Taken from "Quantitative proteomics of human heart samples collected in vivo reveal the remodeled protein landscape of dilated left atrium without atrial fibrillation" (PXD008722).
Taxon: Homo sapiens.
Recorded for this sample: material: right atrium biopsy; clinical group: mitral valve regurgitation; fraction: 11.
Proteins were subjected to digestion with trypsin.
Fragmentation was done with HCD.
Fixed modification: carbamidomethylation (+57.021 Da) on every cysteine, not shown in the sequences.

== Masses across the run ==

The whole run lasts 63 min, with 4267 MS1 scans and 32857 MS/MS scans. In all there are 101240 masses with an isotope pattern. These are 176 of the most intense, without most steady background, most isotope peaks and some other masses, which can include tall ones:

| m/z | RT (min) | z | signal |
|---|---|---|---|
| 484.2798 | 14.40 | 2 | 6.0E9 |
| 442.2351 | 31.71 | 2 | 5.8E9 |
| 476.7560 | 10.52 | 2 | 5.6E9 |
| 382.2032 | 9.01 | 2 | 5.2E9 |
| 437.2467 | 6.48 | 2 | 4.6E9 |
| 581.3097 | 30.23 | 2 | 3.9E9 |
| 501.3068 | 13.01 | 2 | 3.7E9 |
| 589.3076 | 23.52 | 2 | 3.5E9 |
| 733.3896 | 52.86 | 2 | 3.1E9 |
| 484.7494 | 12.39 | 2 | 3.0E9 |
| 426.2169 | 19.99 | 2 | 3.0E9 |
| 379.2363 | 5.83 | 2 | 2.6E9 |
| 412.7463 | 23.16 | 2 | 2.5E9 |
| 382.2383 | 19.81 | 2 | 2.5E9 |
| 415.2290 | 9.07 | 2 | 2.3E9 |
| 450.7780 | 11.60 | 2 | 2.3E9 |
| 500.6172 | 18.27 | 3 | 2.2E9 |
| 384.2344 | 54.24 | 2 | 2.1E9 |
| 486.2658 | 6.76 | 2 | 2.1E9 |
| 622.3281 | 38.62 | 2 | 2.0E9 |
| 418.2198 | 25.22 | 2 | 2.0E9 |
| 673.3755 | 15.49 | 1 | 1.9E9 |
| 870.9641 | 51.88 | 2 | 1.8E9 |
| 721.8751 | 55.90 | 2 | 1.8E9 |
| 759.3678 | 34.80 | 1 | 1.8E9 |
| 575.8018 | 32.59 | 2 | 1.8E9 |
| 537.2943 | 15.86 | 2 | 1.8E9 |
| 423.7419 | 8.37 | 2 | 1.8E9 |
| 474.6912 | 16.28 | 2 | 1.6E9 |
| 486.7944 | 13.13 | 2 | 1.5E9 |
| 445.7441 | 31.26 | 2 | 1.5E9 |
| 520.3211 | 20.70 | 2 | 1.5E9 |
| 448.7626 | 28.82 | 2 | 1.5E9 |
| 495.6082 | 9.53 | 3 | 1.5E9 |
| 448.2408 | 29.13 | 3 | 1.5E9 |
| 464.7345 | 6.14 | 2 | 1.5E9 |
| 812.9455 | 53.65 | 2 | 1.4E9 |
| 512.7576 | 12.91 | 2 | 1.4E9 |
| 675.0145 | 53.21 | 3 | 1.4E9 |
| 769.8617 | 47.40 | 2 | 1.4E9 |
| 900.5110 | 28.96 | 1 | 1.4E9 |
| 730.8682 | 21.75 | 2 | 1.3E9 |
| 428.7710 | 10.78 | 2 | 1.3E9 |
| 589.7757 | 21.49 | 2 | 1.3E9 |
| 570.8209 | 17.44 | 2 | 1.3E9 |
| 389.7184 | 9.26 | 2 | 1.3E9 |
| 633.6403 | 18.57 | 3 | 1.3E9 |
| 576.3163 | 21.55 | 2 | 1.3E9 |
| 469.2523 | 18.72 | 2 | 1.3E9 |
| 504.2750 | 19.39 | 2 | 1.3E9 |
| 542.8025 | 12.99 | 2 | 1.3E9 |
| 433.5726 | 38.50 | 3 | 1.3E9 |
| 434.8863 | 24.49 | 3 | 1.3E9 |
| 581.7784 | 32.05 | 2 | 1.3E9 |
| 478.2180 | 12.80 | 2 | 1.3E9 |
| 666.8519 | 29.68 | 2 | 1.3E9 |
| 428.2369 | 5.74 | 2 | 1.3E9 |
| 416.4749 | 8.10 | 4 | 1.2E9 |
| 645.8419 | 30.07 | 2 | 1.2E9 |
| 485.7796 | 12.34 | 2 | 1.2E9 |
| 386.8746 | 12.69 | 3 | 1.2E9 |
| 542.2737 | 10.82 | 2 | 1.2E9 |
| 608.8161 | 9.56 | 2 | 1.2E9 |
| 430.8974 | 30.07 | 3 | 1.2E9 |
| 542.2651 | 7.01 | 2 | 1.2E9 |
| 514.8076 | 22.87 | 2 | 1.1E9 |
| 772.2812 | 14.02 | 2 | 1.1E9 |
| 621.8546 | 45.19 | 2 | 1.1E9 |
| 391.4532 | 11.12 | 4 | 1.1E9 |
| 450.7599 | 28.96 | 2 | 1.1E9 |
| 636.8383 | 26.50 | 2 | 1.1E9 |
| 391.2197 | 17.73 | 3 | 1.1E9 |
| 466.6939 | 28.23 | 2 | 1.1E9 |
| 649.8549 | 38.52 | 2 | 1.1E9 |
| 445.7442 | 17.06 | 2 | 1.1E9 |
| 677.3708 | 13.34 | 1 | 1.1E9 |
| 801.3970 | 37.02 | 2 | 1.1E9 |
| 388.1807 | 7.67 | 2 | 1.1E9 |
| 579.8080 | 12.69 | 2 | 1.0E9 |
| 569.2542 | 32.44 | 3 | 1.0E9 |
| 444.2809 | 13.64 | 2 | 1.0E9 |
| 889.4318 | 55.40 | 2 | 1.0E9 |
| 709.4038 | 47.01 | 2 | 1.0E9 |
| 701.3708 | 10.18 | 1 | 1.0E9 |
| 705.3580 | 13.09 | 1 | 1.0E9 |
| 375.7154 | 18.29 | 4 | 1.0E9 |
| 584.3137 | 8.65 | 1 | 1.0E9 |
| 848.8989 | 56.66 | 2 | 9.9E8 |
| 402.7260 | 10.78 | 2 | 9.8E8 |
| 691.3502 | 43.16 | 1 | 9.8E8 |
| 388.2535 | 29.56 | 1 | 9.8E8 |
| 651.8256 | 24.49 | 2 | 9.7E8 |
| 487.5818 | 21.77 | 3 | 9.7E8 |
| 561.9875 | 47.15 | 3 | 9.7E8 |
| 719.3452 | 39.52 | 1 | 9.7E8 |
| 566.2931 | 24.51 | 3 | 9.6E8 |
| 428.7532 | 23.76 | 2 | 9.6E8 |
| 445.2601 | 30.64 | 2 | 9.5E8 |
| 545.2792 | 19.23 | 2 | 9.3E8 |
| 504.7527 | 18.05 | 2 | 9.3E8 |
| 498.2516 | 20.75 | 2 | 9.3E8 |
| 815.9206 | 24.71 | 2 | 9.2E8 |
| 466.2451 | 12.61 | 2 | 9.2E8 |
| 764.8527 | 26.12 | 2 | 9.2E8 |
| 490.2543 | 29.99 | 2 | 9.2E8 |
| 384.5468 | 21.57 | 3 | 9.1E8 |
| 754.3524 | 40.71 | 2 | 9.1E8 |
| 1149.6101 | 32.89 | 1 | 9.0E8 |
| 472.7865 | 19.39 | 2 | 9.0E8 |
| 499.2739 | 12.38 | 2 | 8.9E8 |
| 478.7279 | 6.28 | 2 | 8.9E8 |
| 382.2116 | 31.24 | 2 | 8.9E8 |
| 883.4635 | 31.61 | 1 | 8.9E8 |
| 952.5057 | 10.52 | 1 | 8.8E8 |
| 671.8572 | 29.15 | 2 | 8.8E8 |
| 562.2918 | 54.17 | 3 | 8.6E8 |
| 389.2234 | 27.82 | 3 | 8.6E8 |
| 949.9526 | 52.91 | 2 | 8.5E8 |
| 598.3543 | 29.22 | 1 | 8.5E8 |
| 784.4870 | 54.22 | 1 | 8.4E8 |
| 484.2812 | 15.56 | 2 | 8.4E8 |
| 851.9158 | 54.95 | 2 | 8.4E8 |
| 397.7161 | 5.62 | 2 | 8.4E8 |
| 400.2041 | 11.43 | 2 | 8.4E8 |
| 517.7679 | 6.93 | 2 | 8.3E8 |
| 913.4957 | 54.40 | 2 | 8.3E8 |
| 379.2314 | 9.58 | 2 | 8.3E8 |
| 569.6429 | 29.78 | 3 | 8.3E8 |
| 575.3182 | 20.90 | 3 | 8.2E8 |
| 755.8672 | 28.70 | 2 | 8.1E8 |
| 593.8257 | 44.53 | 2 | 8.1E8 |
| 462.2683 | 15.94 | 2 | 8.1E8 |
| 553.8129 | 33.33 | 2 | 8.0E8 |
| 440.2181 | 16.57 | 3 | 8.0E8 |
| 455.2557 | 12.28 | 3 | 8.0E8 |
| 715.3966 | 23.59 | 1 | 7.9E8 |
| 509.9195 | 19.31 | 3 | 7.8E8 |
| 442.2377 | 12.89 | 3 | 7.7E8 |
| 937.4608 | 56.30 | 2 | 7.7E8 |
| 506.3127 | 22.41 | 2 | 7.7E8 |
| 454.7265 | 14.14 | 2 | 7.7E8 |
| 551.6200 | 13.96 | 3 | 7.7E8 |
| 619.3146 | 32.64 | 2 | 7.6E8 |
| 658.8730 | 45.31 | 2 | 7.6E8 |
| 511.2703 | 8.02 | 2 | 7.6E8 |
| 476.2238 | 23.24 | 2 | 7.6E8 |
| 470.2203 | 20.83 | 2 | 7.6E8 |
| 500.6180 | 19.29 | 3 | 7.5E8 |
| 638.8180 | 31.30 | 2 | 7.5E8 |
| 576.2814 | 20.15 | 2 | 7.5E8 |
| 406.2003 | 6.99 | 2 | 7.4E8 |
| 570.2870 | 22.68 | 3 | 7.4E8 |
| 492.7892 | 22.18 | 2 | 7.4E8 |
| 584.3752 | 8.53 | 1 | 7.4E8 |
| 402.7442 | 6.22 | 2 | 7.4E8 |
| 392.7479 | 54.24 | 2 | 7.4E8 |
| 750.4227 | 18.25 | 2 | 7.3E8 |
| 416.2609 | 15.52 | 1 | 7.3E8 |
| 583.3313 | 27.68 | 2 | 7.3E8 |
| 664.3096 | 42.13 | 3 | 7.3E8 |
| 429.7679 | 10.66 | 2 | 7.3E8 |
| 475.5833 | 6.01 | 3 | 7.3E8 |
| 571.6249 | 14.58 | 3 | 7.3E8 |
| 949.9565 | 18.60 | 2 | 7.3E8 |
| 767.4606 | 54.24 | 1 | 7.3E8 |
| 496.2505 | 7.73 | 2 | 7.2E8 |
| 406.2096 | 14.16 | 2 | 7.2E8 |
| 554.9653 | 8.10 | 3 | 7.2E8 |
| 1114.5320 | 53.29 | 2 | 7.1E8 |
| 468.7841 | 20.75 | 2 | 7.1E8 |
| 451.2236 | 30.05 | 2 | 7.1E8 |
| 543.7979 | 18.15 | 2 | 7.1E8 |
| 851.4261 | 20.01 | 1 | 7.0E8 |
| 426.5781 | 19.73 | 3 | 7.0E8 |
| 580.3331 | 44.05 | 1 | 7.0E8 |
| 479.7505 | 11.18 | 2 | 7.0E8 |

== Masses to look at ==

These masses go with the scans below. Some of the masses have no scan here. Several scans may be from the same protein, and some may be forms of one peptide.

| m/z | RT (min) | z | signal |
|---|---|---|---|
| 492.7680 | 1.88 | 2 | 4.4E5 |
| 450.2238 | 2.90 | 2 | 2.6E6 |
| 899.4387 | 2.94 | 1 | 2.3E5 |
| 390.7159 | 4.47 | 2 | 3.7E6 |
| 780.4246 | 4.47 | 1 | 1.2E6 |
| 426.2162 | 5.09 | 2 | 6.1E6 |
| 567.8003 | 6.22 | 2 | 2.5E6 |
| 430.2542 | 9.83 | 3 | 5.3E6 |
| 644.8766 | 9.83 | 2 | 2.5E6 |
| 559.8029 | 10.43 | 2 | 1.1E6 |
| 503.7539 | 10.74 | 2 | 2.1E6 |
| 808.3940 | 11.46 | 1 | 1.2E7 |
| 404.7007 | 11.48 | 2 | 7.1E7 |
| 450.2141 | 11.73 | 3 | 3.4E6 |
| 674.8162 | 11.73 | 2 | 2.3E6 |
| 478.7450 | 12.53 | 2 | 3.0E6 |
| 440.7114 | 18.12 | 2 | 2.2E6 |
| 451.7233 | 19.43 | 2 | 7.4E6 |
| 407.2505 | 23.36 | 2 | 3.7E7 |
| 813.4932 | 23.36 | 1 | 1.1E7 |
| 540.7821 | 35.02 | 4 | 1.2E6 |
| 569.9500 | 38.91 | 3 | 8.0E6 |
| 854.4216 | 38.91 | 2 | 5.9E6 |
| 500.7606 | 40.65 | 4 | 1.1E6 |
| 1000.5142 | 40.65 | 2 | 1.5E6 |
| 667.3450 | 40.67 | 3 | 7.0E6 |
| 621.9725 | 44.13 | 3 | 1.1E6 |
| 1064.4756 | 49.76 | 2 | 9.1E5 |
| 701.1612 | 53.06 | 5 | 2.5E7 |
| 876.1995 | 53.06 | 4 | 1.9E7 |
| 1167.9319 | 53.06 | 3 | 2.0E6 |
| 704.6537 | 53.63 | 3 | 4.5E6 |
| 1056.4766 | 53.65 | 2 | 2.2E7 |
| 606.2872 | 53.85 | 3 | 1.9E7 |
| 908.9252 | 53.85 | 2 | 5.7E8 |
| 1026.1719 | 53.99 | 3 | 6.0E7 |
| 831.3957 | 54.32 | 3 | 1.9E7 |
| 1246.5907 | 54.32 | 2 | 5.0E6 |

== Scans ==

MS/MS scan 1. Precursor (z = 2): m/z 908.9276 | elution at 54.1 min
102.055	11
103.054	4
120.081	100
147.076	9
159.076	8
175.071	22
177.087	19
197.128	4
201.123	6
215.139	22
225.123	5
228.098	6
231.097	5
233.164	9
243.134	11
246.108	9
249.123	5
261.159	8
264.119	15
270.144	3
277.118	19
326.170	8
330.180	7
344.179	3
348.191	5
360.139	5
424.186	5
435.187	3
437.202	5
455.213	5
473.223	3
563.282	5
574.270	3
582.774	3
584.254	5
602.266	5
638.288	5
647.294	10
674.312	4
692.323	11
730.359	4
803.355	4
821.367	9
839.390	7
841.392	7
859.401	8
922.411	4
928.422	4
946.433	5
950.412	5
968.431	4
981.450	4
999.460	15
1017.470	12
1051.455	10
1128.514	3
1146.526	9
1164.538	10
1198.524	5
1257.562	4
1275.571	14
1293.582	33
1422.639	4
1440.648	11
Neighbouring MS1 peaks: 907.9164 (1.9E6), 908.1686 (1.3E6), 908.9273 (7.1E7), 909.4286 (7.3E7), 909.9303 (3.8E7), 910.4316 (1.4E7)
Labelled peaks: 177.087 is y2 | 264.119 is y3 | 243.134 is b2 | 344.179 is b3 | 473.223 is b4 | 602.266 is b5 | 730.359 is b6 | 859.401 is b7 | 946.433 is b8 | 1017.470 is b9 | 1164.538 is b10 | 582.774 is b10 2+ | 1293.582 is b11 | 647.294 is b11 2+ | 1440.648 is b12 | 159.076 is y2-H2O | 246.108 is y3-H2O | 225.123 is b2-H2O | 326.170 is b3-H2O | 455.213 is b4-H2O | 584.254 is b5-H2O | 841.392 is b7-H2O | 928.422 is b8-H2O | 999.460 is b9-H2O | 1146.526 is b10-H2O | 1275.571 is b11-H2O | 638.288 is b11-H2O 2+ | 1422.639 is b12-H2O | 102.055 is a1 | 215.139 is a2 | 574.270 is a5 | 147.076 is SS-CO internal | 175.071 is SS internal | 201.123 is LS internal | 231.097 is TE internal | 233.164 is FL-CO internal | 249.123 is FE-CO internal | 261.159 is FL internal | 277.118 is FE internal | 330.180 is FLS-H2O internal | 348.191 is FLS internal | 360.139 is TEE internal | 424.186 is FEF internal | 435.187 is ESAF internal | 120.081 is imm F
Suggested sequence: ELTEEKESAFEFLSSA, 99%
From: Malate dehydrogenase, cytoplasmic (MDH1, P40925)

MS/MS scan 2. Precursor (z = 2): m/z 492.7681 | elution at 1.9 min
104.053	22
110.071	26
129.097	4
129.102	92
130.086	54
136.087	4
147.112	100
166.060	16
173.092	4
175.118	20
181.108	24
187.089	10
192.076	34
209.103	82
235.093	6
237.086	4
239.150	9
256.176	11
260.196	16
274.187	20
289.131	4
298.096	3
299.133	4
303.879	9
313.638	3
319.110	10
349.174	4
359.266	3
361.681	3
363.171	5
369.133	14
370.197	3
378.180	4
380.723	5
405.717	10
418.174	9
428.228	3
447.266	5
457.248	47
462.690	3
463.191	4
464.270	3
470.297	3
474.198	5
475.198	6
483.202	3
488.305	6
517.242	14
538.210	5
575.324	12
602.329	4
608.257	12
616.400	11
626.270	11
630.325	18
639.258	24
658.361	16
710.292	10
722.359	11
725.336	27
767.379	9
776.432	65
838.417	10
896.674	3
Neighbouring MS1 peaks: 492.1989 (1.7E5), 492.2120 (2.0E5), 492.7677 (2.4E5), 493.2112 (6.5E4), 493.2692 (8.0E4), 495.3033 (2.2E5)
Labelled peaks: 147.112 is y1 | 260.196 is y2 | 359.266 is y3 | 488.305 is y4 | 616.400 is y5 | 776.432 is y6 | 457.248 is y7 2+ | 209.103 is b2 | 369.133 is b3 | 626.270 is b5 | 313.638 is b5 2+ | 725.336 is b6 | 363.171 is b6 2+ | 838.417 is b7 | 129.102 is y1-H2O | 130.086 is y1-NH3 | 470.297 is y4-H2O | 608.257 is b5-H2O | 181.108 is a2 | 289.131 is CK internal | 298.096 is HC internal | 418.174 is CKE internal | 517.242 is CKEV internal | 110.071 is imm H
Suggested sequence: AHCKEVIK, 99%
From: Transcription and mRNA export factor ENY2 (ENY2, Q9NPA8)

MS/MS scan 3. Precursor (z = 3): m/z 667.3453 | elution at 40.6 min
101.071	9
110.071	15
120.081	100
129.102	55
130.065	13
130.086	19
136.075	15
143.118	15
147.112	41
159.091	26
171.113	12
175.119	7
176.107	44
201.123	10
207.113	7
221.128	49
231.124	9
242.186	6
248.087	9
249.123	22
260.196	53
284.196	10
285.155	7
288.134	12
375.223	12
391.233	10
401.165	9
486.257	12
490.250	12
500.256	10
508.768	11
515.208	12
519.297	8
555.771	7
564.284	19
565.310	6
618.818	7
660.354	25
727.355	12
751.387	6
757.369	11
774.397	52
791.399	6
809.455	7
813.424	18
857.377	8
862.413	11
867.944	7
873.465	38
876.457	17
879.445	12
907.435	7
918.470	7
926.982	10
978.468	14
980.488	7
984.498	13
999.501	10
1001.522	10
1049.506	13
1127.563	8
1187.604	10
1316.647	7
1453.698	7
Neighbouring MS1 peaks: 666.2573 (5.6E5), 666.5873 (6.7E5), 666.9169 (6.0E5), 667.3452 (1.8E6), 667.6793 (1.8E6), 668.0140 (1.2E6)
Labelled peaks: 147.112 is y1 | 260.196 is y2 | 375.223 is y3 | 490.250 is y4 | 660.354 is y6 | 774.397 is y7 | 873.465 is y8 | 1001.522 is y9 | 1187.604 is y10 | 1316.647 is y11 | 1453.698 is y12 | 727.355 is y12 2+ | 791.399 is y13 2+ | 876.457 is y15 2+ | 926.982 is y16 2+ | 249.123 is b2 | 813.424 is b7 | 999.501 is b8 | 500.256 is b8 2+ | 1127.563 is b9 | 564.284 is b9 2+ | 129.102 is y1-H2O | 130.086 is y1-NH3 | 242.186 is y2-H2O | 757.369 is y7-NH3 | 984.498 is y9-NH3 | 867.944 is y15-NH3 2+ | 288.134 is b3-H2O | 555.771 is b9-NH3 2+ | 862.413 is b15-NH3 2+ | 221.128 is a2 | 143.118 is GI-CO internal | 171.113 is GI internal | 285.155 is NGL internal | 401.165 is GLDD internal | 101.071 is imm Q | 110.071 is imm H | 120.081 is imm F | 159.091 is imm W
Suggested sequence: FTGIKHEWQVNGLDDIK, 99%
From: Cofilin-2 (CFL2, Q9Y281)

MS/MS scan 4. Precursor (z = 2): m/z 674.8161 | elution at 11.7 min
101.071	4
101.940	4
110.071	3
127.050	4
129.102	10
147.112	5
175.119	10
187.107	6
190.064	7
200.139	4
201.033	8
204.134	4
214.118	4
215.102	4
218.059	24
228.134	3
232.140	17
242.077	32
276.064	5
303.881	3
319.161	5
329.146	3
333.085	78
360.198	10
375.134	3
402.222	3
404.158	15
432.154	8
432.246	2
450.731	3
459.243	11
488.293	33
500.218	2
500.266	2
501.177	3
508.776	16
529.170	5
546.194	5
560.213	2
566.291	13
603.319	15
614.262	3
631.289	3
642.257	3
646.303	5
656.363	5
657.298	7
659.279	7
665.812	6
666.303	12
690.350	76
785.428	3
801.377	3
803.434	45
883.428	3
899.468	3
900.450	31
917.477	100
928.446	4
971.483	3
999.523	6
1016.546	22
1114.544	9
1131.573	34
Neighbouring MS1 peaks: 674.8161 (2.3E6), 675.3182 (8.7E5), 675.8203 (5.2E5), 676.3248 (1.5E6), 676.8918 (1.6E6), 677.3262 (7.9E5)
Labelled peaks: 175.119 is y1 | 232.140 is y2 | 360.198 is y3 | 488.293 is y4 | 603.319 is y5 | 690.350 is y6 | 803.434 is y7 | 402.222 is y7 2+ | 917.477 is y8 | 459.243 is y8 2+ | 1016.546 is y9 | 508.776 is y9 2+ | 1131.573 is y10 | 566.291 is y10 2+ | 646.303 is y11 2+ | 218.059 is b2 | 333.085 is b3 | 432.154 is b4 | 546.194 is b5 | 659.279 is b6 | 785.428 is y7-H2O | 899.468 is y8-H2O | 900.450 is y8-NH3 | 450.731 is y8-NH3 2+ | 999.523 is y9-NH3 | 500.266 is y9-NH3 2+ | 1114.544 is y10-NH3 | 529.170 is b5-NH3 | 642.257 is b6-NH3 | 190.064 is a2 | 404.158 is a4 | 631.289 is a6 | 665.812 is parent-H2O 2+ | 666.303 is parent-NH3 2+ | 187.107 is DV-CO internal | 200.139 is NL-CO internal | 214.118 is VN internal | 215.102 is DV internal | 228.134 is NL internal | 276.064 is CD internal | 329.146 is DVN internal | 375.134 is CDV internal | 101.071 is imm Q
Suggested sequence: GCDVNLSDKQGR, 99%
From: Protein TANC1 (TANC1, Q9C0D5)

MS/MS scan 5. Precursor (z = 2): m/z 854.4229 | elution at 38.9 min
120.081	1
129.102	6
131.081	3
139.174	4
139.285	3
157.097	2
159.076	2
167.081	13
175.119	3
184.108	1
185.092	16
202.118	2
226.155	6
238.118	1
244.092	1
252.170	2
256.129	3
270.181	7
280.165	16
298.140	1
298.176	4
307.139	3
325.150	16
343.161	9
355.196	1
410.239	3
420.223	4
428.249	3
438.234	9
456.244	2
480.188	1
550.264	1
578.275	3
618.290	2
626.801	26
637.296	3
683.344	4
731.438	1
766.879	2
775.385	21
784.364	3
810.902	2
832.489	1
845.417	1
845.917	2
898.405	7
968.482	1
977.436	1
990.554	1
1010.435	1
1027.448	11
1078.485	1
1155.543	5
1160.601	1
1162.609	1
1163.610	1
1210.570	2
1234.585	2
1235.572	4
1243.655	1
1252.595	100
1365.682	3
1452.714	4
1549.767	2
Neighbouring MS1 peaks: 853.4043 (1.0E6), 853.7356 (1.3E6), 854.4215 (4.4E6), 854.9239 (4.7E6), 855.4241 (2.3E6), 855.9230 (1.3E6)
Labelled peaks: no assignments
Suggested sequence: no reliable match

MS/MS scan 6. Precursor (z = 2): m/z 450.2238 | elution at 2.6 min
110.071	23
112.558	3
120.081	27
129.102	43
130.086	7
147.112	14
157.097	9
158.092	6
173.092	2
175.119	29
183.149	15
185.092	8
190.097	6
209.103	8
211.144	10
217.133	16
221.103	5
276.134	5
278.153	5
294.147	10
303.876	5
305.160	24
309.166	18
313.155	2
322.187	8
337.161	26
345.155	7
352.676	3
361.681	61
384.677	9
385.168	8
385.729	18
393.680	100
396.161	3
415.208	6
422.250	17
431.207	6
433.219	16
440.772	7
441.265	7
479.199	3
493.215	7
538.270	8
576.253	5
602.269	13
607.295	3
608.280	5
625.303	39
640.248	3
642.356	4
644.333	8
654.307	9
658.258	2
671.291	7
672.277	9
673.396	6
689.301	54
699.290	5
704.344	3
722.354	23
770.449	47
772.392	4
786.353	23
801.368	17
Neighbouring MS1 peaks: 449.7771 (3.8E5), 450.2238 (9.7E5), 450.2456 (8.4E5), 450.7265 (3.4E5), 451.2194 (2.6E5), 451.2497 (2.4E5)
Labelled peaks: 147.112 is y1 | 294.147 is y2 | 431.207 is y3 | 602.269 is y5 | 689.301 is y6 | 345.155 is y6 2+ | 786.353 is y7 | 393.680 is y7 2+ | 211.144 is b2 | 129.102 is y1-H2O | 130.086 is y1-NH3 | 276.134 is y2-H2O | 538.270 is y5-CH4SO | 625.303 is y6-CH4SO | 671.291 is y6-H2O | 672.277 is y6-NH3 | 313.155 is y6-CH4SO 2+ | 722.354 is y7-CH4SO | 361.681 is y7-CH4SO 2+ | 384.677 is y7-H2O 2+ | 385.168 is y7-NH3 2+ | 183.149 is a2 | 396.161 is SGNH internal | 493.215 is PSGNH internal | 640.248 is PSGNHM[+15.9949] internal | 110.071 is imm H
Suggested sequence: LPSGNHM[+15.9949]K, 99%
From: Cell surface glycoprotein MUC18 (MCAM, P43121)

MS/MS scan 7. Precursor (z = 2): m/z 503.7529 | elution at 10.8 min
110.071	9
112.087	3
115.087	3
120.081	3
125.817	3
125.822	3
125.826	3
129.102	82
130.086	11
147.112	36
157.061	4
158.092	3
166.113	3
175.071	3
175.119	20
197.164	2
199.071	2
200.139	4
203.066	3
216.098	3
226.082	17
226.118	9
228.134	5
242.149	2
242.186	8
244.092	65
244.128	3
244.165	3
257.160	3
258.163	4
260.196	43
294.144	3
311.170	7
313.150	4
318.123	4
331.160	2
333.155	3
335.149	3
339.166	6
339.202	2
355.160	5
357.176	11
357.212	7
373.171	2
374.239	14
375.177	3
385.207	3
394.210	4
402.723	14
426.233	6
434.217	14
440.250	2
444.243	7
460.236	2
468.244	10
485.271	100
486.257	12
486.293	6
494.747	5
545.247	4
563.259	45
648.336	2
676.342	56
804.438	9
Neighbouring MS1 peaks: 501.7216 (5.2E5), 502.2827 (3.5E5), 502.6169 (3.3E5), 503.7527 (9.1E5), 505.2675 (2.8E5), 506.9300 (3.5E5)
Labelled peaks: 175.119 is y1 | 335.149 is y2 | 434.217 is y3 | 563.259 is y4 | 676.342 is y5 | 804.438 is y6 | 402.723 is y6 2+ | 460.236 is y7 2+ | 203.066 is b2 | 331.160 is b3 | 444.243 is b4 | 158.092 is y1-NH3 | 318.123 is y2-NH3 | 545.247 is y4-H2O | 394.210 is y6-NH3 2+ | 313.150 is b3-H2O | 426.233 is b4-H2O | 175.071 is a2 | 494.747 is parent-H2O 2+ | 357.212 is DKL internal | 486.257 is DKLE internal | 112.087 is imm R-NH3
Suggested sequence: SDKLEVCR, 99%
From: Muscleblind-like protein 3 (MBNL3, Q9NUK0)

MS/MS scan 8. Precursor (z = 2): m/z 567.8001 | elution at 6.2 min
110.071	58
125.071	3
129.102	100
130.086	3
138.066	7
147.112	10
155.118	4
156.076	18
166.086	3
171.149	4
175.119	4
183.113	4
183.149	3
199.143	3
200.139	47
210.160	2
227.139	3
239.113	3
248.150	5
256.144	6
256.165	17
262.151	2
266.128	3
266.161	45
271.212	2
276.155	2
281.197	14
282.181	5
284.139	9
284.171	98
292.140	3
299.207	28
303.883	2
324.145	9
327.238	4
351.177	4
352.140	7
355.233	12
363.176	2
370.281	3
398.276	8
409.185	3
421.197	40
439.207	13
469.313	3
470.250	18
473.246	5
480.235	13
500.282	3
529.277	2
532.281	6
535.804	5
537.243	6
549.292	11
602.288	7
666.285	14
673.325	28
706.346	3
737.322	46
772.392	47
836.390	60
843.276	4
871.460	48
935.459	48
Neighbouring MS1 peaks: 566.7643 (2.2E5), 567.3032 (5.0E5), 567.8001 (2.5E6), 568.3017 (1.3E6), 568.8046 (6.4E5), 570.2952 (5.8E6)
Labelled peaks: 175.119 is y1 | 262.151 is y2 | 409.185 is y3 | 537.243 is y4 | 666.285 is y5 | 737.322 is y6 | 836.390 is y7 | 935.459 is y8 | 532.281 is y9 2+ | 200.139 is b2 | 299.207 is b3 | 398.276 is b4 | 469.313 is b5 | 473.246 is y4-CH4SO | 602.288 is y5-CH4SO | 673.325 is y6-CH4SO | 772.392 is y7-CH4SO | 871.460 is y8-CH4SO | 500.282 is y9-CH4SO 2+ | 183.113 is b2-NH3 | 281.197 is b3-H2O | 282.181 is b3-NH3 | 271.212 is a3 | 370.281 is a4 | 535.804 is parent-CH4SO 2+ | 327.238 is KVV internal
Suggested sequence: AKVVAEQM[+15.9949]SR, 99%
From: Microtubule-actin cross-linking factor 1, isoforms 1/2/3/4/5 (MACF1, Q9UPN3)

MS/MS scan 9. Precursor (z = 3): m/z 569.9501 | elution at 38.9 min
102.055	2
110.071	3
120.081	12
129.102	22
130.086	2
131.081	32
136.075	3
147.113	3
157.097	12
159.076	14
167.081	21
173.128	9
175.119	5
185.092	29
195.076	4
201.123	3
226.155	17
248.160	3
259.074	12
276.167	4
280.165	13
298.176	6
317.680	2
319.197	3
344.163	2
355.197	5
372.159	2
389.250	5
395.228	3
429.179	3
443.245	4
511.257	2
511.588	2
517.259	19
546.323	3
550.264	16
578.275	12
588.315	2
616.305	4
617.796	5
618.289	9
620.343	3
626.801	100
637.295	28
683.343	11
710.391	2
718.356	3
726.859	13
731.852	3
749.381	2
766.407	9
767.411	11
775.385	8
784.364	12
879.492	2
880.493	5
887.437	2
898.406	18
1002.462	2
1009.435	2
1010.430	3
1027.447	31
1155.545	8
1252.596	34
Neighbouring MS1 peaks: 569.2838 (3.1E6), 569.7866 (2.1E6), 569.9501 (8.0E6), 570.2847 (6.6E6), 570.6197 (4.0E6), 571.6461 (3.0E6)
Labelled peaks: 175.119 is y1 | 276.167 is y2 | 389.250 is y3 | 898.406 is y7 | 1027.447 is y8 | 1155.545 is y9 | 578.275 is y9 2+ | 1252.596 is y10 | 626.801 is y10 2+ | 683.343 is y11 2+ | 726.859 is y12 2+ | 775.385 is y13 2+ | 517.259 is y13 3+ | 159.076 is b2 | 1009.435 is y8-H2O | 1010.430 is y8-NH3 | 617.796 is y10-H2O 2+ | 618.289 is y10-NH3 2+ | 131.081 is a2 | 157.097 is PS-CO internal | 167.081 is PS-H2O internal | 173.128 is SI-CO internal | 185.092 is PS internal | 201.123 is SI internal | 226.155 is PK internal | 280.165 is PSI-H2O internal | 298.176 is PSI internal | 355.197 is PKE internal | 395.228 is PSIP internal | 102.055 is imm E | 120.081 is imm F
Suggested sequence: SAPSIPKEN[+0.9840]FSCLTR, 45%
From: Malate dehydrogenase, cytoplasmic (MDH1, P40925), if the peptide is right

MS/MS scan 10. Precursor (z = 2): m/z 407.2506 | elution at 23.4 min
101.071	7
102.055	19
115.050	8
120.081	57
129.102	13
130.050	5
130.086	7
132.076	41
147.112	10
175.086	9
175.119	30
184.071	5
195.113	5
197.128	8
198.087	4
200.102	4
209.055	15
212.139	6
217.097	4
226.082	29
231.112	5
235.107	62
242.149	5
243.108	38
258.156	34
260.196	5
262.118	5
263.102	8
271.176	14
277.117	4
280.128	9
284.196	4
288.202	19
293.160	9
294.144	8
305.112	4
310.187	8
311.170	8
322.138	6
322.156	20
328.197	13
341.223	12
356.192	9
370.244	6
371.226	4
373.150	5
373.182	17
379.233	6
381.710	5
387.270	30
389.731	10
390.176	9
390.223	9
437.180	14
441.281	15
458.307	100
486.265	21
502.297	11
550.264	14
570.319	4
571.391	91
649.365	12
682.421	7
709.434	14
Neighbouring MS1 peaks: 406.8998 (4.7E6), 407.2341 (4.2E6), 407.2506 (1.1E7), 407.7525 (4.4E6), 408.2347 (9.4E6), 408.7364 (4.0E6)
Labelled peaks: 175.119 is y1 | 288.202 is y2 | 387.270 is y3 | 458.307 is y4 | 571.391 is y5 | 243.108 is b2 | 356.192 is b3 | 271.176 is y2-NH3 | 370.244 is y3-NH3 | 441.281 is y4-NH3 | 682.421 is y6-NH3 | 226.082 is b2-NH3 | 328.197 is a3 | 284.196 is LAV internal | 101.071 is imm Q
Suggested sequence: NQLAVLR, 99%
From: Charged multivesicular body protein 3 (CHMP3, Q9Y3E7)

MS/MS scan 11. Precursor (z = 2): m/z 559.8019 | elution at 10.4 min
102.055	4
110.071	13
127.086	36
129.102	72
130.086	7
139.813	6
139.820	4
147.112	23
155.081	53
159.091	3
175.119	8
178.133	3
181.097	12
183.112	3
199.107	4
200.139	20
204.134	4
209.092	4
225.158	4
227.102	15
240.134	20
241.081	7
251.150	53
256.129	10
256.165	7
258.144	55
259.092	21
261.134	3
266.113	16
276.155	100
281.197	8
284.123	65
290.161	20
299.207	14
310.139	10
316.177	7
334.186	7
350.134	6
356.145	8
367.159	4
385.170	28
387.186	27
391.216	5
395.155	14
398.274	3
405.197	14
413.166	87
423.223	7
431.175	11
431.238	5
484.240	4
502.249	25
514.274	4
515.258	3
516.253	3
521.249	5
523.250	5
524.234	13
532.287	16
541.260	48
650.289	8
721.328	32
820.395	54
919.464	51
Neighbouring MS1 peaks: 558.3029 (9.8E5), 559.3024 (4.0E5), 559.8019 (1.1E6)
Compared with scan 8, the neutral mass is about 16.00 Da lighter. Recurring here: scan 8's b2, b3, b4 and y1. Shifted by that mass: scan 8's y4 to 521.249, y5 to 650.289, y6 to 721.328, y7 to 820.395, y8 to 919.464.
Labelled peaks: 175.119 is y1 | 521.249 is y4 | 650.289 is y5 | 721.328 is y6 | 820.395 is y7 | 919.464 is y8 | 200.139 is b2 | 299.207 is b3 | 398.274 is b4 | 183.112 is b2-NH3 | 281.197 is b3-H2O | 102.055 is imm E
Suggested sequence: AKVVAEQMSR, 99%
From: Microtubule-actin cross-linking factor 1, isoforms 1/2/3/4/5 (MACF1, Q9UPN3)

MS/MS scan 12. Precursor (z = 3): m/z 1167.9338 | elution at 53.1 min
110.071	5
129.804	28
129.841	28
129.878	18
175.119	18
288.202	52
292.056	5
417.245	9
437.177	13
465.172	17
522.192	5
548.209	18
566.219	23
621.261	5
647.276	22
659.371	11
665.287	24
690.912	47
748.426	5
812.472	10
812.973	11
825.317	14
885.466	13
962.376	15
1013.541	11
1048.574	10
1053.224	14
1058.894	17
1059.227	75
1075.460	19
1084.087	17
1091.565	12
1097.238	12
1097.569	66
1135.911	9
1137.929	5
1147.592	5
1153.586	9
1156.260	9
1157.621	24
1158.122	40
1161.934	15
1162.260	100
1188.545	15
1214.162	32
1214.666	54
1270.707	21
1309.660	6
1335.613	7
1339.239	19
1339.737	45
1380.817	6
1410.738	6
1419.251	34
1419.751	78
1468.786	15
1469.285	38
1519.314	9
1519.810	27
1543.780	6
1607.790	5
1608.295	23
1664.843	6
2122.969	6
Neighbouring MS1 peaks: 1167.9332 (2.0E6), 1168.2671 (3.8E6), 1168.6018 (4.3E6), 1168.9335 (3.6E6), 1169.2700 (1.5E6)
Labelled peaks: 175.119 is y1 | 288.202 is y2 | 417.245 is y3 | 659.371 is y5 | 885.466 is y7 | 1380.817 is y11 | 690.912 is y11 2+ | 748.426 is y12 2+ | 812.472 is y13 2+ | 1048.574 is y17 2+ | 1084.087 is y18 2+ | 1157.621 is y19 2+ | 1214.162 is y20 2+ | 1270.707 is y21 2+ | 1339.239 is y22 2+ | 1419.251 is y23 2+ | 1468.786 is y24 2+ | 1519.314 is y25 2+ | 1058.894 is y26 3+ | 1097.238 is y27 3+ | 465.172 is b4 | 566.219 is b5 | 665.287 is b6 | 825.317 is b7 | 962.376 is b8 | 1075.460 is b9 | 1188.545 is b10 | 1335.613 is b11 | 1607.790 is b27 2+ | 1410.738 is y23-NH3 2+ | 548.209 is b5-H2O | 647.276 is b6-H2O | 437.177 is a4 | 1161.934 is parent-H2O 3+ | 1162.260 is parent-NH3 3+ | 110.071 is imm H | 812.973 is y13 2+ 13C | 1158.122 is y19 2+ 13C | 1214.666 is y20 2+ 13C | 1339.737 is y22 2+ 13C | 1419.751 is y23 2+ 13C | 1469.285 is y24 2+ 13C | 1519.810 is y25 2+ 13C
Suggested sequence: PDDHTVCHLLFANQTEKDILLRPELEELR, 98%
From: NADH-cytochrome b5 reductase 3 (CYB5R3, P00387)

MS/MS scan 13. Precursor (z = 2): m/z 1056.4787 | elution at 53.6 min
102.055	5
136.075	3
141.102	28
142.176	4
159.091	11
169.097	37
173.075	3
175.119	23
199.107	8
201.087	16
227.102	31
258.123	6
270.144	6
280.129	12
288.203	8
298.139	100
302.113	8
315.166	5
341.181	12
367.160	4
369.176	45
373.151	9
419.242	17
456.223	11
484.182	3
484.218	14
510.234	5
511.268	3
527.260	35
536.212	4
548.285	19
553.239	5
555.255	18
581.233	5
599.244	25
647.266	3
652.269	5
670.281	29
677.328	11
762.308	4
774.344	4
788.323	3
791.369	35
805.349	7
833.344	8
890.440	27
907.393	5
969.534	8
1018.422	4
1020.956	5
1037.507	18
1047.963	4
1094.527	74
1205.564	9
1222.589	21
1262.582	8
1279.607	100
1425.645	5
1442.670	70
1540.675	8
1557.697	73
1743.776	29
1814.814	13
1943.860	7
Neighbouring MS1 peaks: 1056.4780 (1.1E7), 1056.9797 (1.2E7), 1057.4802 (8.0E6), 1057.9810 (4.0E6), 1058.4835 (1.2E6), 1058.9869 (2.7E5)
Labelled peaks: 175.119 is y1 | 288.203 is y2 | 419.242 is y3 | 548.285 is y4 | 677.328 is y5 | 791.369 is y6 | 890.440 is y7 | 1037.507 is y8 | 1094.527 is y9 | 1222.589 is y10 | 1279.607 is y11 | 1442.670 is y12 | 1557.697 is y13 | 1743.776 is y14 | 1814.814 is y15 | 1943.860 is y16 | 1020.956 is y17 2+ | 169.097 is b2 | 298.139 is b3 | 369.176 is b4 | 555.255 is b5 | 670.281 is b6 | 833.344 is b7 | 1018.422 is b9 | 774.344 is y6-NH3 | 1205.564 is y10-NH3 | 1262.582 is y11-NH3 | 1425.645 is y12-NH3 | 1540.675 is y13-NH3 | 280.129 is b3-H2O | 652.269 is b6-H2O | 141.102 is a2 | 270.144 is a3 | 341.181 is a4 | 527.260 is a5 | 805.349 is a7 | 1047.963 is parent-NH3 2+ | 199.107 is PE-CO internal | 201.087 is EA internal | 227.102 is PE internal | 258.123 is AW internal | 302.113 is WD internal | 373.151 is AWD internal | 484.218 is PEAW internal | 536.212 is AWDY internal | 599.244 is PEAWD internal | 762.308 is PEAWDY internal | 102.055 is imm E | 136.075 is imm Y | 159.091 is imm W
Suggested sequence: APEAWDYGQGFVNEEMIR, 99%
From: NADH-cytochrome b5 reductase 3 (CYB5R3, P00387)

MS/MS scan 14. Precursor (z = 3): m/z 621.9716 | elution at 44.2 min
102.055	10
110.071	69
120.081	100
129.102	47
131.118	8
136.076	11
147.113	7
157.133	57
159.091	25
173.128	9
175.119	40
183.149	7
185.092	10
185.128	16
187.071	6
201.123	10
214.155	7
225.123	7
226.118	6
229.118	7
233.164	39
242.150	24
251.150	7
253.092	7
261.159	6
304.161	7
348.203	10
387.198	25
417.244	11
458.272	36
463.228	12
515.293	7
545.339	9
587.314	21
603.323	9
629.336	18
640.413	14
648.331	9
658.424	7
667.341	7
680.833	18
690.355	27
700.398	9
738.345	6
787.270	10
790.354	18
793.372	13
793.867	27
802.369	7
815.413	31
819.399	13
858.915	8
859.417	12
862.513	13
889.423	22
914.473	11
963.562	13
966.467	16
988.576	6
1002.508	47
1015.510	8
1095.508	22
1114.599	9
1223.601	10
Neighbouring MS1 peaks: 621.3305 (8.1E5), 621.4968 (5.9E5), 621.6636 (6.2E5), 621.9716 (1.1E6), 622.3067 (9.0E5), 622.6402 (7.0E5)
Labelled peaks: 175.119 is y1 | 304.161 is y2 | 417.244 is y3 | 603.323 is y4 | 690.355 is y5 | 819.399 is y6 | 966.467 is y7 | 1095.508 is y8 | 1223.601 is y9 | 680.833 is y10 2+ | 738.345 is y11 2+ | 802.369 is y12 2+ | 858.915 is y13 2+ | 261.159 is b2 | 793.372 is y12-H2O 2+ | 793.867 is y12-NH3 2+ | 233.164 is a2 | 214.155 is LQ-CO internal | 242.150 is LQ internal | 253.092 is DH internal | 102.055 is imm E | 110.071 is imm H | 120.081 is imm F | 159.091 is imm W | 859.417 is y13 2+ 13C
Suggested sequence: FLQDHKEFESWLER, 99%
From: Microtubule-actin cross-linking factor 1, isoforms 1/2/3/4/5 (MACF1, Q9UPN3)

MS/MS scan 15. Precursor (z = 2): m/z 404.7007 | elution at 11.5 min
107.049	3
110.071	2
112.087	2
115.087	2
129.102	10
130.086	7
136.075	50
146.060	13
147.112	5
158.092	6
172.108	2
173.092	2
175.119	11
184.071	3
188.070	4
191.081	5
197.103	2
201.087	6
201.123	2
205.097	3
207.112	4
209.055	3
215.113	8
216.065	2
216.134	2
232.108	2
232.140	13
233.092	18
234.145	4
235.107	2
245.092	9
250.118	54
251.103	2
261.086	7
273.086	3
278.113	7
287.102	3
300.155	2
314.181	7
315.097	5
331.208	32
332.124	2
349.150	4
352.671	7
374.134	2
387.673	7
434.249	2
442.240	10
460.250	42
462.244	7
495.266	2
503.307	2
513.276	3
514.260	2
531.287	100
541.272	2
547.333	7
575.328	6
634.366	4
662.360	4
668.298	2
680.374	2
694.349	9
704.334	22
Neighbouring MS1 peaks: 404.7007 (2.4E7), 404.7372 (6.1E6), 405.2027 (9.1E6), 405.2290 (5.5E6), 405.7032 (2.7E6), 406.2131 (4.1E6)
Labelled peaks: 175.119 is y1 | 232.140 is y2 | 331.208 is y3 | 460.250 is y4 | 531.287 is y5 | 694.349 is y6 | 278.113 is b2 | 349.150 is b3 | 158.092 is y1-NH3 | 215.113 is y2-NH3 | 314.181 is y3-NH3 | 442.240 is y4-H2O | 513.276 is y5-H2O | 514.260 is y5-NH3 | 261.086 is b2-NH3 | 332.124 is b3-NH3 | 250.118 is a2 | 173.092 is AE-CO internal | 201.087 is AE internal | 207.112 is YA-CO internal | 235.107 is YA internal | 300.155 is AEV internal | 112.087 is imm R-NH3 | 136.075 is imm Y
Suggested sequence: NYAEVGR, 99%
From: Haptoglobin-related protein (HPR, P00739)

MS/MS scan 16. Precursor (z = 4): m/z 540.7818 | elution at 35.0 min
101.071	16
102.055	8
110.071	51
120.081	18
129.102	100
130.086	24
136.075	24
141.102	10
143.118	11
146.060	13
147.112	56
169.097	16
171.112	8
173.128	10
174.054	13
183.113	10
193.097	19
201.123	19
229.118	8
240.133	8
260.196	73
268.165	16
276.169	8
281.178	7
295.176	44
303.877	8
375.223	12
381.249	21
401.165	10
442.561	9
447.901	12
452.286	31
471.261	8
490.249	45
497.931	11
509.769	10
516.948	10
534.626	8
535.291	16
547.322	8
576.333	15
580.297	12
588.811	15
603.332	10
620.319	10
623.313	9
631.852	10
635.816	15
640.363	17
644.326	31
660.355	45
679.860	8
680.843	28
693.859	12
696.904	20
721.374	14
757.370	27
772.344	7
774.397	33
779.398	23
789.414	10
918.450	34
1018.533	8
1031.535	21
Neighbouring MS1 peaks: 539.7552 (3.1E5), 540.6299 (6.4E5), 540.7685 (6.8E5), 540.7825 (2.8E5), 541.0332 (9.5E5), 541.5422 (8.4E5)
Compared with scan 3, this peptide measures about 160.08 Da heavier. Recurring here: that scan's y1, y2, y3, y4, y6 and y7. Shifted by that mass, divided by the ion's charge: scan 3's b8 2+ to 580.297 (b9 2+ here), b9 2+ to 644.326 (b10 2+ here).
Labelled peaks: 147.112 is y1 | 260.196 is y2 | 375.223 is y3 | 490.249 is y4 | 603.332 is y5 | 660.355 is y6 | 774.397 is y7 | 276.169 is b2 | 547.322 is b5 | 471.261 is b8 2+ | 580.297 is b9 2+ | 644.326 is b10 2+ | 693.859 is b11 2+ | 779.398 is b13 2+ | 129.102 is y1-H2O | 130.086 is y1-NH3 | 757.370 is y7-NH3 | 635.816 is b10-NH3 2+ | 143.118 is GI-CO internal | 171.112 is GI internal | 201.123 is LD-CO internal | 229.118 is LD internal | 401.165 is GLDD internal | 101.071 is imm Q | 102.055 is imm E | 110.071 is imm H | 120.081 is imm F
Suggested sequence: KFTGIKHEW[+31.9898]QVNGLDDIK, 90%
From: Cofilin-2 (CFL2, Q9Y281)

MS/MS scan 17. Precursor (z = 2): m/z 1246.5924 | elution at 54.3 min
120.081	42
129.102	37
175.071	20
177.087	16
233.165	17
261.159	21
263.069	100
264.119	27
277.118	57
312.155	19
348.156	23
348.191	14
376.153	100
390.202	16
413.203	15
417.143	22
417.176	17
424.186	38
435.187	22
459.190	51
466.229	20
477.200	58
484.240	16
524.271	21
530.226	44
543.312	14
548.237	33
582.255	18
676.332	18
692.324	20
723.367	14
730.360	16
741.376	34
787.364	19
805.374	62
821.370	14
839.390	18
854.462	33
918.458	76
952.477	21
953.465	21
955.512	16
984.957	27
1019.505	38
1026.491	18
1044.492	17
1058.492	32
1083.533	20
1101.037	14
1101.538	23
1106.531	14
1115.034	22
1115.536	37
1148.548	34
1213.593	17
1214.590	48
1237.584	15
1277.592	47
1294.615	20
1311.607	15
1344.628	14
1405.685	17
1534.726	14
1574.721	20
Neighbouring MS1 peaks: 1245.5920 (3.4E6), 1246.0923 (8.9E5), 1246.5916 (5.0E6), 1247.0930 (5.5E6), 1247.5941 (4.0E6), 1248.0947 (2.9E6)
Against scan 1, the neutral mass is about 675.33 Da heavier. Recurring here: that scan's y2 and y3. Moved by the same mass: scan 1's b2 to 918.458 (b8 here), b3 to 1019.505 (b9 here), b4 to 1148.548 (b10 here), b5 to 1277.592 (b11 here), b6 to 1405.685 (b12 here).
Labelled peaks: 177.087 is y2 | 264.119 is y3 | 524.271 is y5 | 1344.628 is y12 | 1574.721 is y14 | 263.069 is b2 | 376.153 is b3 | 477.200 is b4 | 548.237 is b5 | 676.332 is b6 | 805.374 is b7 | 918.458 is b8 | 1019.505 is b9 | 1148.548 is b10 | 1277.592 is b11 | 1405.685 is b12 | 1534.726 is b13 | 984.957 is b17 2+ | 1058.492 is b18 2+ | 1115.034 is b19 2+ | 312.155 is b3-CH4SO | 413.203 is b4-CH4SO | 459.190 is b4-H2O | 484.240 is b5-CH4SO | 530.226 is b5-H2O | 741.376 is b7-CH4SO | 787.364 is b7-H2O | 854.462 is b8-CH4SO | 955.512 is b9-CH4SO | 1213.593 is b11-CH4SO | 348.156 is a3 | 1214.590 is parent-CH4SO 2+ | 1237.584 is parent-H2O 2+ | 175.071 is SS internal | 233.165 is FL-CO internal | 261.159 is FL internal | 277.118 is FE internal | 348.191 is FLS internal | 390.202 is EFL internal | 424.186 is FEF internal | 435.187 is ESAF internal | 120.081 is imm F | 1115.536 is b19 2+ 13C
Suggested sequence: M[+15.9949]DLTAKELTEEKESAFEFLSSA, 98%
From: Malate dehydrogenase, cytoplasmic (MDH1, P40925)

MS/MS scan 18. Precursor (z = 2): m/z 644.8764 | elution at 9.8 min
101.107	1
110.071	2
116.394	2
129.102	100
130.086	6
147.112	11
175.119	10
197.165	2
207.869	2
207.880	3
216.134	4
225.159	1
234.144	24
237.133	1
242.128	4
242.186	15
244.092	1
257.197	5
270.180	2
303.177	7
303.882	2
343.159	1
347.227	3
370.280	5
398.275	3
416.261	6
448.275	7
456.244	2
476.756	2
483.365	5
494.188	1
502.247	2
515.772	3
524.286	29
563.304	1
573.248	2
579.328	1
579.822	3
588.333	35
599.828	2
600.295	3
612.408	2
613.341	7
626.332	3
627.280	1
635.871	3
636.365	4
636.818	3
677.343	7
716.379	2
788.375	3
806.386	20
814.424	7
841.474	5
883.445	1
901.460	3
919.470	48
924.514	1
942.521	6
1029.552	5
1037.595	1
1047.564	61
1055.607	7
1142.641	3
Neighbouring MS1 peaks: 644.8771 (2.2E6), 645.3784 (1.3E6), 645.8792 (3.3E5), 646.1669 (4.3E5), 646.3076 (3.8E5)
Labelled peaks: 147.112 is y1 | 234.144 is y2 | 347.227 is y3 | 448.275 is y4 | 563.304 is y5 | 677.343 is y6 | 806.386 is y7 | 919.470 is y8 | 1047.564 is y9 | 524.286 is y9 2+ | 588.333 is y10 2+ | 242.186 is b2 | 370.280 is b3 | 483.365 is b4 | 612.408 is b5 | 841.474 is b7 | 942.521 is b8 | 1055.607 is b9 | 1142.641 is b10 | 129.102 is y1-H2O | 130.086 is y1-NH3 | 216.134 is y2-H2O | 788.375 is y7-H2O | 901.460 is y8-H2O | 1029.552 is y9-H2O | 515.772 is y9-NH3 2+ | 579.328 is y10-H2O 2+ | 579.822 is y10-NH3 2+ | 225.159 is b2-NH3 | 924.514 is b8-H2O | 1037.595 is b9-H2O | 635.871 is parent-H2O 2+ | 636.365 is parent-NH3 2+ | 244.092 is EN internal | 257.197 is KK internal | 101.107 is imm K
Suggested sequence: IKKLENDTISK, 99%
From: Coiled-coil domain-containing protein 6 (CCDC6, Q16204)

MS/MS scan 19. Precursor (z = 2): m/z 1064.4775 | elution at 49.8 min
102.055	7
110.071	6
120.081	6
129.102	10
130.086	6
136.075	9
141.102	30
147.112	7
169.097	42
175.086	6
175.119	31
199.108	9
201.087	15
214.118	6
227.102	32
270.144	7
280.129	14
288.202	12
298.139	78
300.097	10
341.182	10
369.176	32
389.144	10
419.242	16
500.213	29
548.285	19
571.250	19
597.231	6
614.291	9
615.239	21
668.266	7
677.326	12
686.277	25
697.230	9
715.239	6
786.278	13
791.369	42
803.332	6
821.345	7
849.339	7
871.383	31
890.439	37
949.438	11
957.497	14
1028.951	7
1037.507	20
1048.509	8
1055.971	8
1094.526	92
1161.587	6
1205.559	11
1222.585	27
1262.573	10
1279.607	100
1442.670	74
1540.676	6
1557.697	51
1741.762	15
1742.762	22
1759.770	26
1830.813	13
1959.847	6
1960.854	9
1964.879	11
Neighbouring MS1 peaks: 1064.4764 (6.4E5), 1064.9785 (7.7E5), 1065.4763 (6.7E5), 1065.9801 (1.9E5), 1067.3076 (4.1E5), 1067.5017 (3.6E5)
Compared with scan 13, the neutral mass is about 16.00 Da heavier. Recurring here: scan 13's y6, y7, y8, y9, y10, y11, y12 and y13. Moved by the same mass: scan 13's b5 to 571.250, b6 to 686.277, b7 to 849.339, y14 to 1759.770, y15 to 1830.813.
Labelled peaks: 175.119 is y1 | 288.202 is y2 | 419.242 is y3 | 548.285 is y4 | 677.326 is y5 | 791.369 is y6 | 890.439 is y7 | 1037.507 is y8 | 1094.526 is y9 | 1222.585 is y10 | 1279.607 is y11 | 1442.670 is y12 | 1557.697 is y13 | 1759.770 is y14 | 1830.813 is y15 | 1959.847 is y16 | 1028.951 is y17 2+ | 169.097 is b2 | 298.139 is b3 | 369.176 is b4 | 571.250 is b5 | 686.277 is b6 | 849.339 is b7 | 1205.559 is y10-NH3 | 1262.573 is y11-NH3 | 1540.676 is y13-NH3 | 1741.762 is y14-H2O | 871.383 is y14-H2O 2+ | 280.129 is b3-H2O | 668.266 is b6-H2O | 141.102 is a2 | 270.144 is a3 | 341.182 is a4 | 821.345 is a7 | 199.108 is PE-CO internal | 201.087 is EA internal | 214.118 is VN internal | 227.102 is PE internal | 389.144 is AW[+15.9949]D internal | 500.213 is PEAW[+15.9949] internal | 615.239 is PEAW[+15.9949]D internal | 102.055 is imm E | 120.081 is imm F | 136.075 is imm Y | 1742.762 is y14-H2O 13C | 1960.854 is y16 13C
Suggested sequence: APEAW[+15.9949]DYGQGFVNEEMIR, 90%
From: NADH-cytochrome b5 reductase 3 (CYB5R3, P00387)

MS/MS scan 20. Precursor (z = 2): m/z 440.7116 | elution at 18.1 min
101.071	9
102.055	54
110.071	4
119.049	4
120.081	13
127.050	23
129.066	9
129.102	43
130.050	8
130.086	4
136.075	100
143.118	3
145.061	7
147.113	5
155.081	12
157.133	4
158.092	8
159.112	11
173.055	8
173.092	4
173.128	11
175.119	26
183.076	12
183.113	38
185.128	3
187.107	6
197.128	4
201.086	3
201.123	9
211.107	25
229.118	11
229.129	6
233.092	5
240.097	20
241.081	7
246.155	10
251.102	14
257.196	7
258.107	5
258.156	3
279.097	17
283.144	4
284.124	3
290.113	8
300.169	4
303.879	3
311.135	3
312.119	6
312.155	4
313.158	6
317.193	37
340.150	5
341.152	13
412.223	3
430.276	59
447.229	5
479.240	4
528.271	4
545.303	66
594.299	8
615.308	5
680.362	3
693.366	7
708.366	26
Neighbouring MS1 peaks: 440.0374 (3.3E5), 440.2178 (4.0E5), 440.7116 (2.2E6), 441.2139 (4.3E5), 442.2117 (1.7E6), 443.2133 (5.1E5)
Labelled peaks: 175.119 is y1 | 246.155 is y2 | 317.193 is y3 | 430.276 is y4 | 545.303 is y5 | 708.366 is y6 | 173.055 is b2 | 158.092 is y1-NH3 | 229.129 is y2-NH3 | 300.169 is y3-NH3 | 528.271 is y5-NH3 | 145.061 is a2 | 157.133 is IA-CO internal | 185.128 is IA internal | 201.123 is DI-CO internal | 229.118 is DI internal | 251.102 is DY-CO internal | 279.097 is DY internal | 136.075 is imm Y
Suggested sequence: GDYDIAAR, 99%
From: Vacuolar protein sorting-associated protein 41 homolog (VPS41, P49754)

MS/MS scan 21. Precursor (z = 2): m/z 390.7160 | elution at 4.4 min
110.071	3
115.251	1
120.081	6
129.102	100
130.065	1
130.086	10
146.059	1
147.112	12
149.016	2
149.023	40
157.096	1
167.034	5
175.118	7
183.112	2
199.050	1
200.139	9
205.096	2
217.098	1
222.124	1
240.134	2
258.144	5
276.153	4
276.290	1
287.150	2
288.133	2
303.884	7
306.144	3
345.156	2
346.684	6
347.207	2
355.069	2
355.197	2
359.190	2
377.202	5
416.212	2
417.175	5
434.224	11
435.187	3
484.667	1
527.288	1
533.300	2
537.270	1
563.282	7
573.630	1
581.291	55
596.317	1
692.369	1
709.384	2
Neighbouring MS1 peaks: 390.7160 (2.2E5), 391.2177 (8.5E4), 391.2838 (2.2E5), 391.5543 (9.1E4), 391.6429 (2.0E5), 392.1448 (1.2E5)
Labelled peaks: 147.112 is y1 | 276.153 is y2 | 377.202 is y3 | 434.224 is y4 | 581.291 is y5 | 709.384 is y6 | 355.197 is y6 2+ | 200.139 is b2 | 347.207 is b3 | 129.102 is y1-H2O | 130.086 is y1-NH3 | 258.144 is y2-H2O | 359.190 is y3-H2O | 416.212 is y4-H2O | 563.282 is y5-H2O | 346.684 is y6-NH3 2+ | 183.112 is b2-NH3 | 205.096 is FG internal | 288.133 is FGT-H2O internal | 306.144 is FGT internal | 435.187 is FGTE internal | 120.081 is imm F
Suggested sequence: AKFGTEK, 99%
From: Rab3 GTPase-activating protein catalytic subunit (RAB3GAP1, Q15042)

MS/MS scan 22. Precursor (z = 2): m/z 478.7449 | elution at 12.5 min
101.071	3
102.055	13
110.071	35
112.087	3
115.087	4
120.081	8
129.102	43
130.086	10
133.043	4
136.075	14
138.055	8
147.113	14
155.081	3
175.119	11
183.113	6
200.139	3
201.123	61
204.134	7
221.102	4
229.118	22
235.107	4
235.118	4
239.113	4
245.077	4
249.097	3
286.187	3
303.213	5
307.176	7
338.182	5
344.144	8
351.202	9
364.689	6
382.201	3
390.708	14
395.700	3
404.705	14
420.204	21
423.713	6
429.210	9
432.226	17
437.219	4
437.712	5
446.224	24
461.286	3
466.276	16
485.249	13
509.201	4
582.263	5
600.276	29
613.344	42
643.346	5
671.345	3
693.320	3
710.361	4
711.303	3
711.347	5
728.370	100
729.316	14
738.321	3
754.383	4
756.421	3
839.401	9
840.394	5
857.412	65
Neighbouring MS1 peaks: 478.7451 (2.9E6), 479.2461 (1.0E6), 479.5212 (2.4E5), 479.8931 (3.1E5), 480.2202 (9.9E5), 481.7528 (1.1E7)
Labelled peaks: 147.113 is y1 | 303.213 is y2 | 466.276 is y3 | 613.344 is y4 | 307.176 is y4 2+ | 728.370 is y5 | 364.689 is y5 2+ | 857.412 is y6 | 429.210 is y6 2+ | 229.118 is b2 | 344.144 is b3 | 129.102 is y1-H2O | 130.086 is y1-NH3 | 286.187 is y2-NH3 | 710.361 is y5-H2O | 711.347 is y5-NH3 | 839.401 is y6-H2O | 840.394 is y6-NH3 | 420.204 is y6-H2O 2+ | 201.123 is a2 | 245.077 is ED internal | 582.263 is DFYR internal | 102.055 is imm E | 112.087 is imm R-NH3 | 120.081 is imm F | 136.075 is imm Y
Suggested sequence: VEDFYRK, 99%
From: Microtubule-actin cross-linking factor 1, isoforms 1/2/3/4/5 (MACF1, Q9UPN3)

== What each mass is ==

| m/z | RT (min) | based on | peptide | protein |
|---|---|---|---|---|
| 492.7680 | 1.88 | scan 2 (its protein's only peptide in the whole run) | AHCKEVIK | ENY2 (rests on one peptide) |
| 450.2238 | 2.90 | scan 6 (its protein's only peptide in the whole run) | LPSGNHM[+15.9949]K | MCAM (rests on one peptide) |
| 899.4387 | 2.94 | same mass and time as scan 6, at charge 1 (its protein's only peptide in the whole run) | LPSGNHM[+15.9949]K | MCAM (rests on one peptide) |
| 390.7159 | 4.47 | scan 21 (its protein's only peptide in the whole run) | AKFGTEK | RAB3GAP1 (rests on one peptide) |
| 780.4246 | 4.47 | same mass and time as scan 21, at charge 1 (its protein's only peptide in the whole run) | AKFGTEK | RAB3GAP1 (rests on one peptide) |
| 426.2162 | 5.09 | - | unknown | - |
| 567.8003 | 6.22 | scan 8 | AKVVAEQM[+15.9949]SR | MACF1 |
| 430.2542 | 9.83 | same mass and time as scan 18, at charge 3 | IKKLENDTISK | CCDC6 |
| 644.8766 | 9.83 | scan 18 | IKKLENDTISK | CCDC6 |
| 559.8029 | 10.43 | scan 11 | AKVVAEQMSR | MACF1 |
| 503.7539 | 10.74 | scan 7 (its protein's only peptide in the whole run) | SDKLEVCR | MBNL3 (rests on one peptide) |
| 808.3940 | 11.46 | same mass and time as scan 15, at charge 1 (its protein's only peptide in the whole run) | NYAEVGR | HPR (rests on one peptide) |
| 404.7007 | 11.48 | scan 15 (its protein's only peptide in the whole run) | NYAEVGR | HPR (rests on one peptide) |
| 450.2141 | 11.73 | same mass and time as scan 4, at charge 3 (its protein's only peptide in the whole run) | GCDVNLSDKQGR | TANC1 (rests on one peptide) |
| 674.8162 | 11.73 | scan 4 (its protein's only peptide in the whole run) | GCDVNLSDKQGR | TANC1 (rests on one peptide) |
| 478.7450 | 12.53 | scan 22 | VEDFYRK | MACF1 |
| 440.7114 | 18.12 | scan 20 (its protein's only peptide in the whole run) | GDYDIAAR | VPS41 (rests on one peptide) |
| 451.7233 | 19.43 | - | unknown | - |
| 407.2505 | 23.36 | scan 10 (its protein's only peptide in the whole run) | NQLAVLR | CHMP3 (rests on one peptide) |
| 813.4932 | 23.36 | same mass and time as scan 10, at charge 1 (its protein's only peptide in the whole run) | NQLAVLR | CHMP3 (rests on one peptide) |
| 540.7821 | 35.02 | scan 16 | KFTGIKHEW[+31.9898]QVNGLDDIK | CFL2 |
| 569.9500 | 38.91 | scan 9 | SAPSIPKEN[+0.9840]FSCLTR (only a guess) | MDH1, if the peptide is right |
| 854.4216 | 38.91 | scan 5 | unknown | - |
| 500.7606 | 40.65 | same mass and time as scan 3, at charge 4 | FTGIKHEWQVNGLDDIK | CFL2 |
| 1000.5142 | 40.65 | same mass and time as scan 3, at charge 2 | FTGIKHEWQVNGLDDIK | CFL2 |
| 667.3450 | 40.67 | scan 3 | FTGIKHEWQVNGLDDIK | CFL2 |
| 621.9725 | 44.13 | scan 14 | FLQDHKEFESWLER | MACF1 |
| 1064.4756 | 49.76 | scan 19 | APEAW[+15.9949]DYGQGFVNEEMIR | CYB5R3 |
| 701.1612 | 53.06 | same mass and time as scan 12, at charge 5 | PDDHTVCHLLFANQTEKDILLRPELEELR | CYB5R3 |
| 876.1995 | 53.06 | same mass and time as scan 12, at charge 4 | PDDHTVCHLLFANQTEKDILLRPELEELR | CYB5R3 |
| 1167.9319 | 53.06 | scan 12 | PDDHTVCHLLFANQTEKDILLRPELEELR | CYB5R3 |
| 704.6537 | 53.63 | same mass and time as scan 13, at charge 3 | APEAWDYGQGFVNEEMIR | CYB5R3 |
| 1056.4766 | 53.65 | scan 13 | APEAWDYGQGFVNEEMIR | CYB5R3 |
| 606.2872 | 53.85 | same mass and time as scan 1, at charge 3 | ELTEEKESAFEFLSSA | MDH1 |
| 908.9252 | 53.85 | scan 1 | ELTEEKESAFEFLSSA | MDH1 |
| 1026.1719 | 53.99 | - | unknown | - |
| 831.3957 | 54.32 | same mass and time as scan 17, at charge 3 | M[+15.9949]DLTAKELTEEKESAFEFLSSA | MDH1 |
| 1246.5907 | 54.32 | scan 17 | M[+15.9949]DLTAKELTEEKESAFEFLSSA | MDH1 |

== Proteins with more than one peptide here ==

- Scans 1 and 17: 2 peptides of Malate dehydrogenase, cytoplasmic (MDH1, P40925). These scans cover residues 313-334 of its 334 residues. Scan 9 may belong here too.
- Scans 3 and 16: 2 peptides of Cofilin-2 (CFL2, Q9Y281). These scans cover residues 127-144 of its 166 residues.
- Scans 8, 11, 14 and 22: 3 peptides of Microtubule-actin cross-linking factor 1, isoforms 1/2/3/4/5 (MACF1, Q9UPN3). These scans cover residues 1224-1233, 3887-3900 and 5235-5241 of its 7388 residues.
- Scans 12, 13 and 19: 2 peptides of NADH-cytochrome b5 reductase 3 (CYB5R3, P00387). These scans cover residues 198-226 and 242-259 of its 301 residues.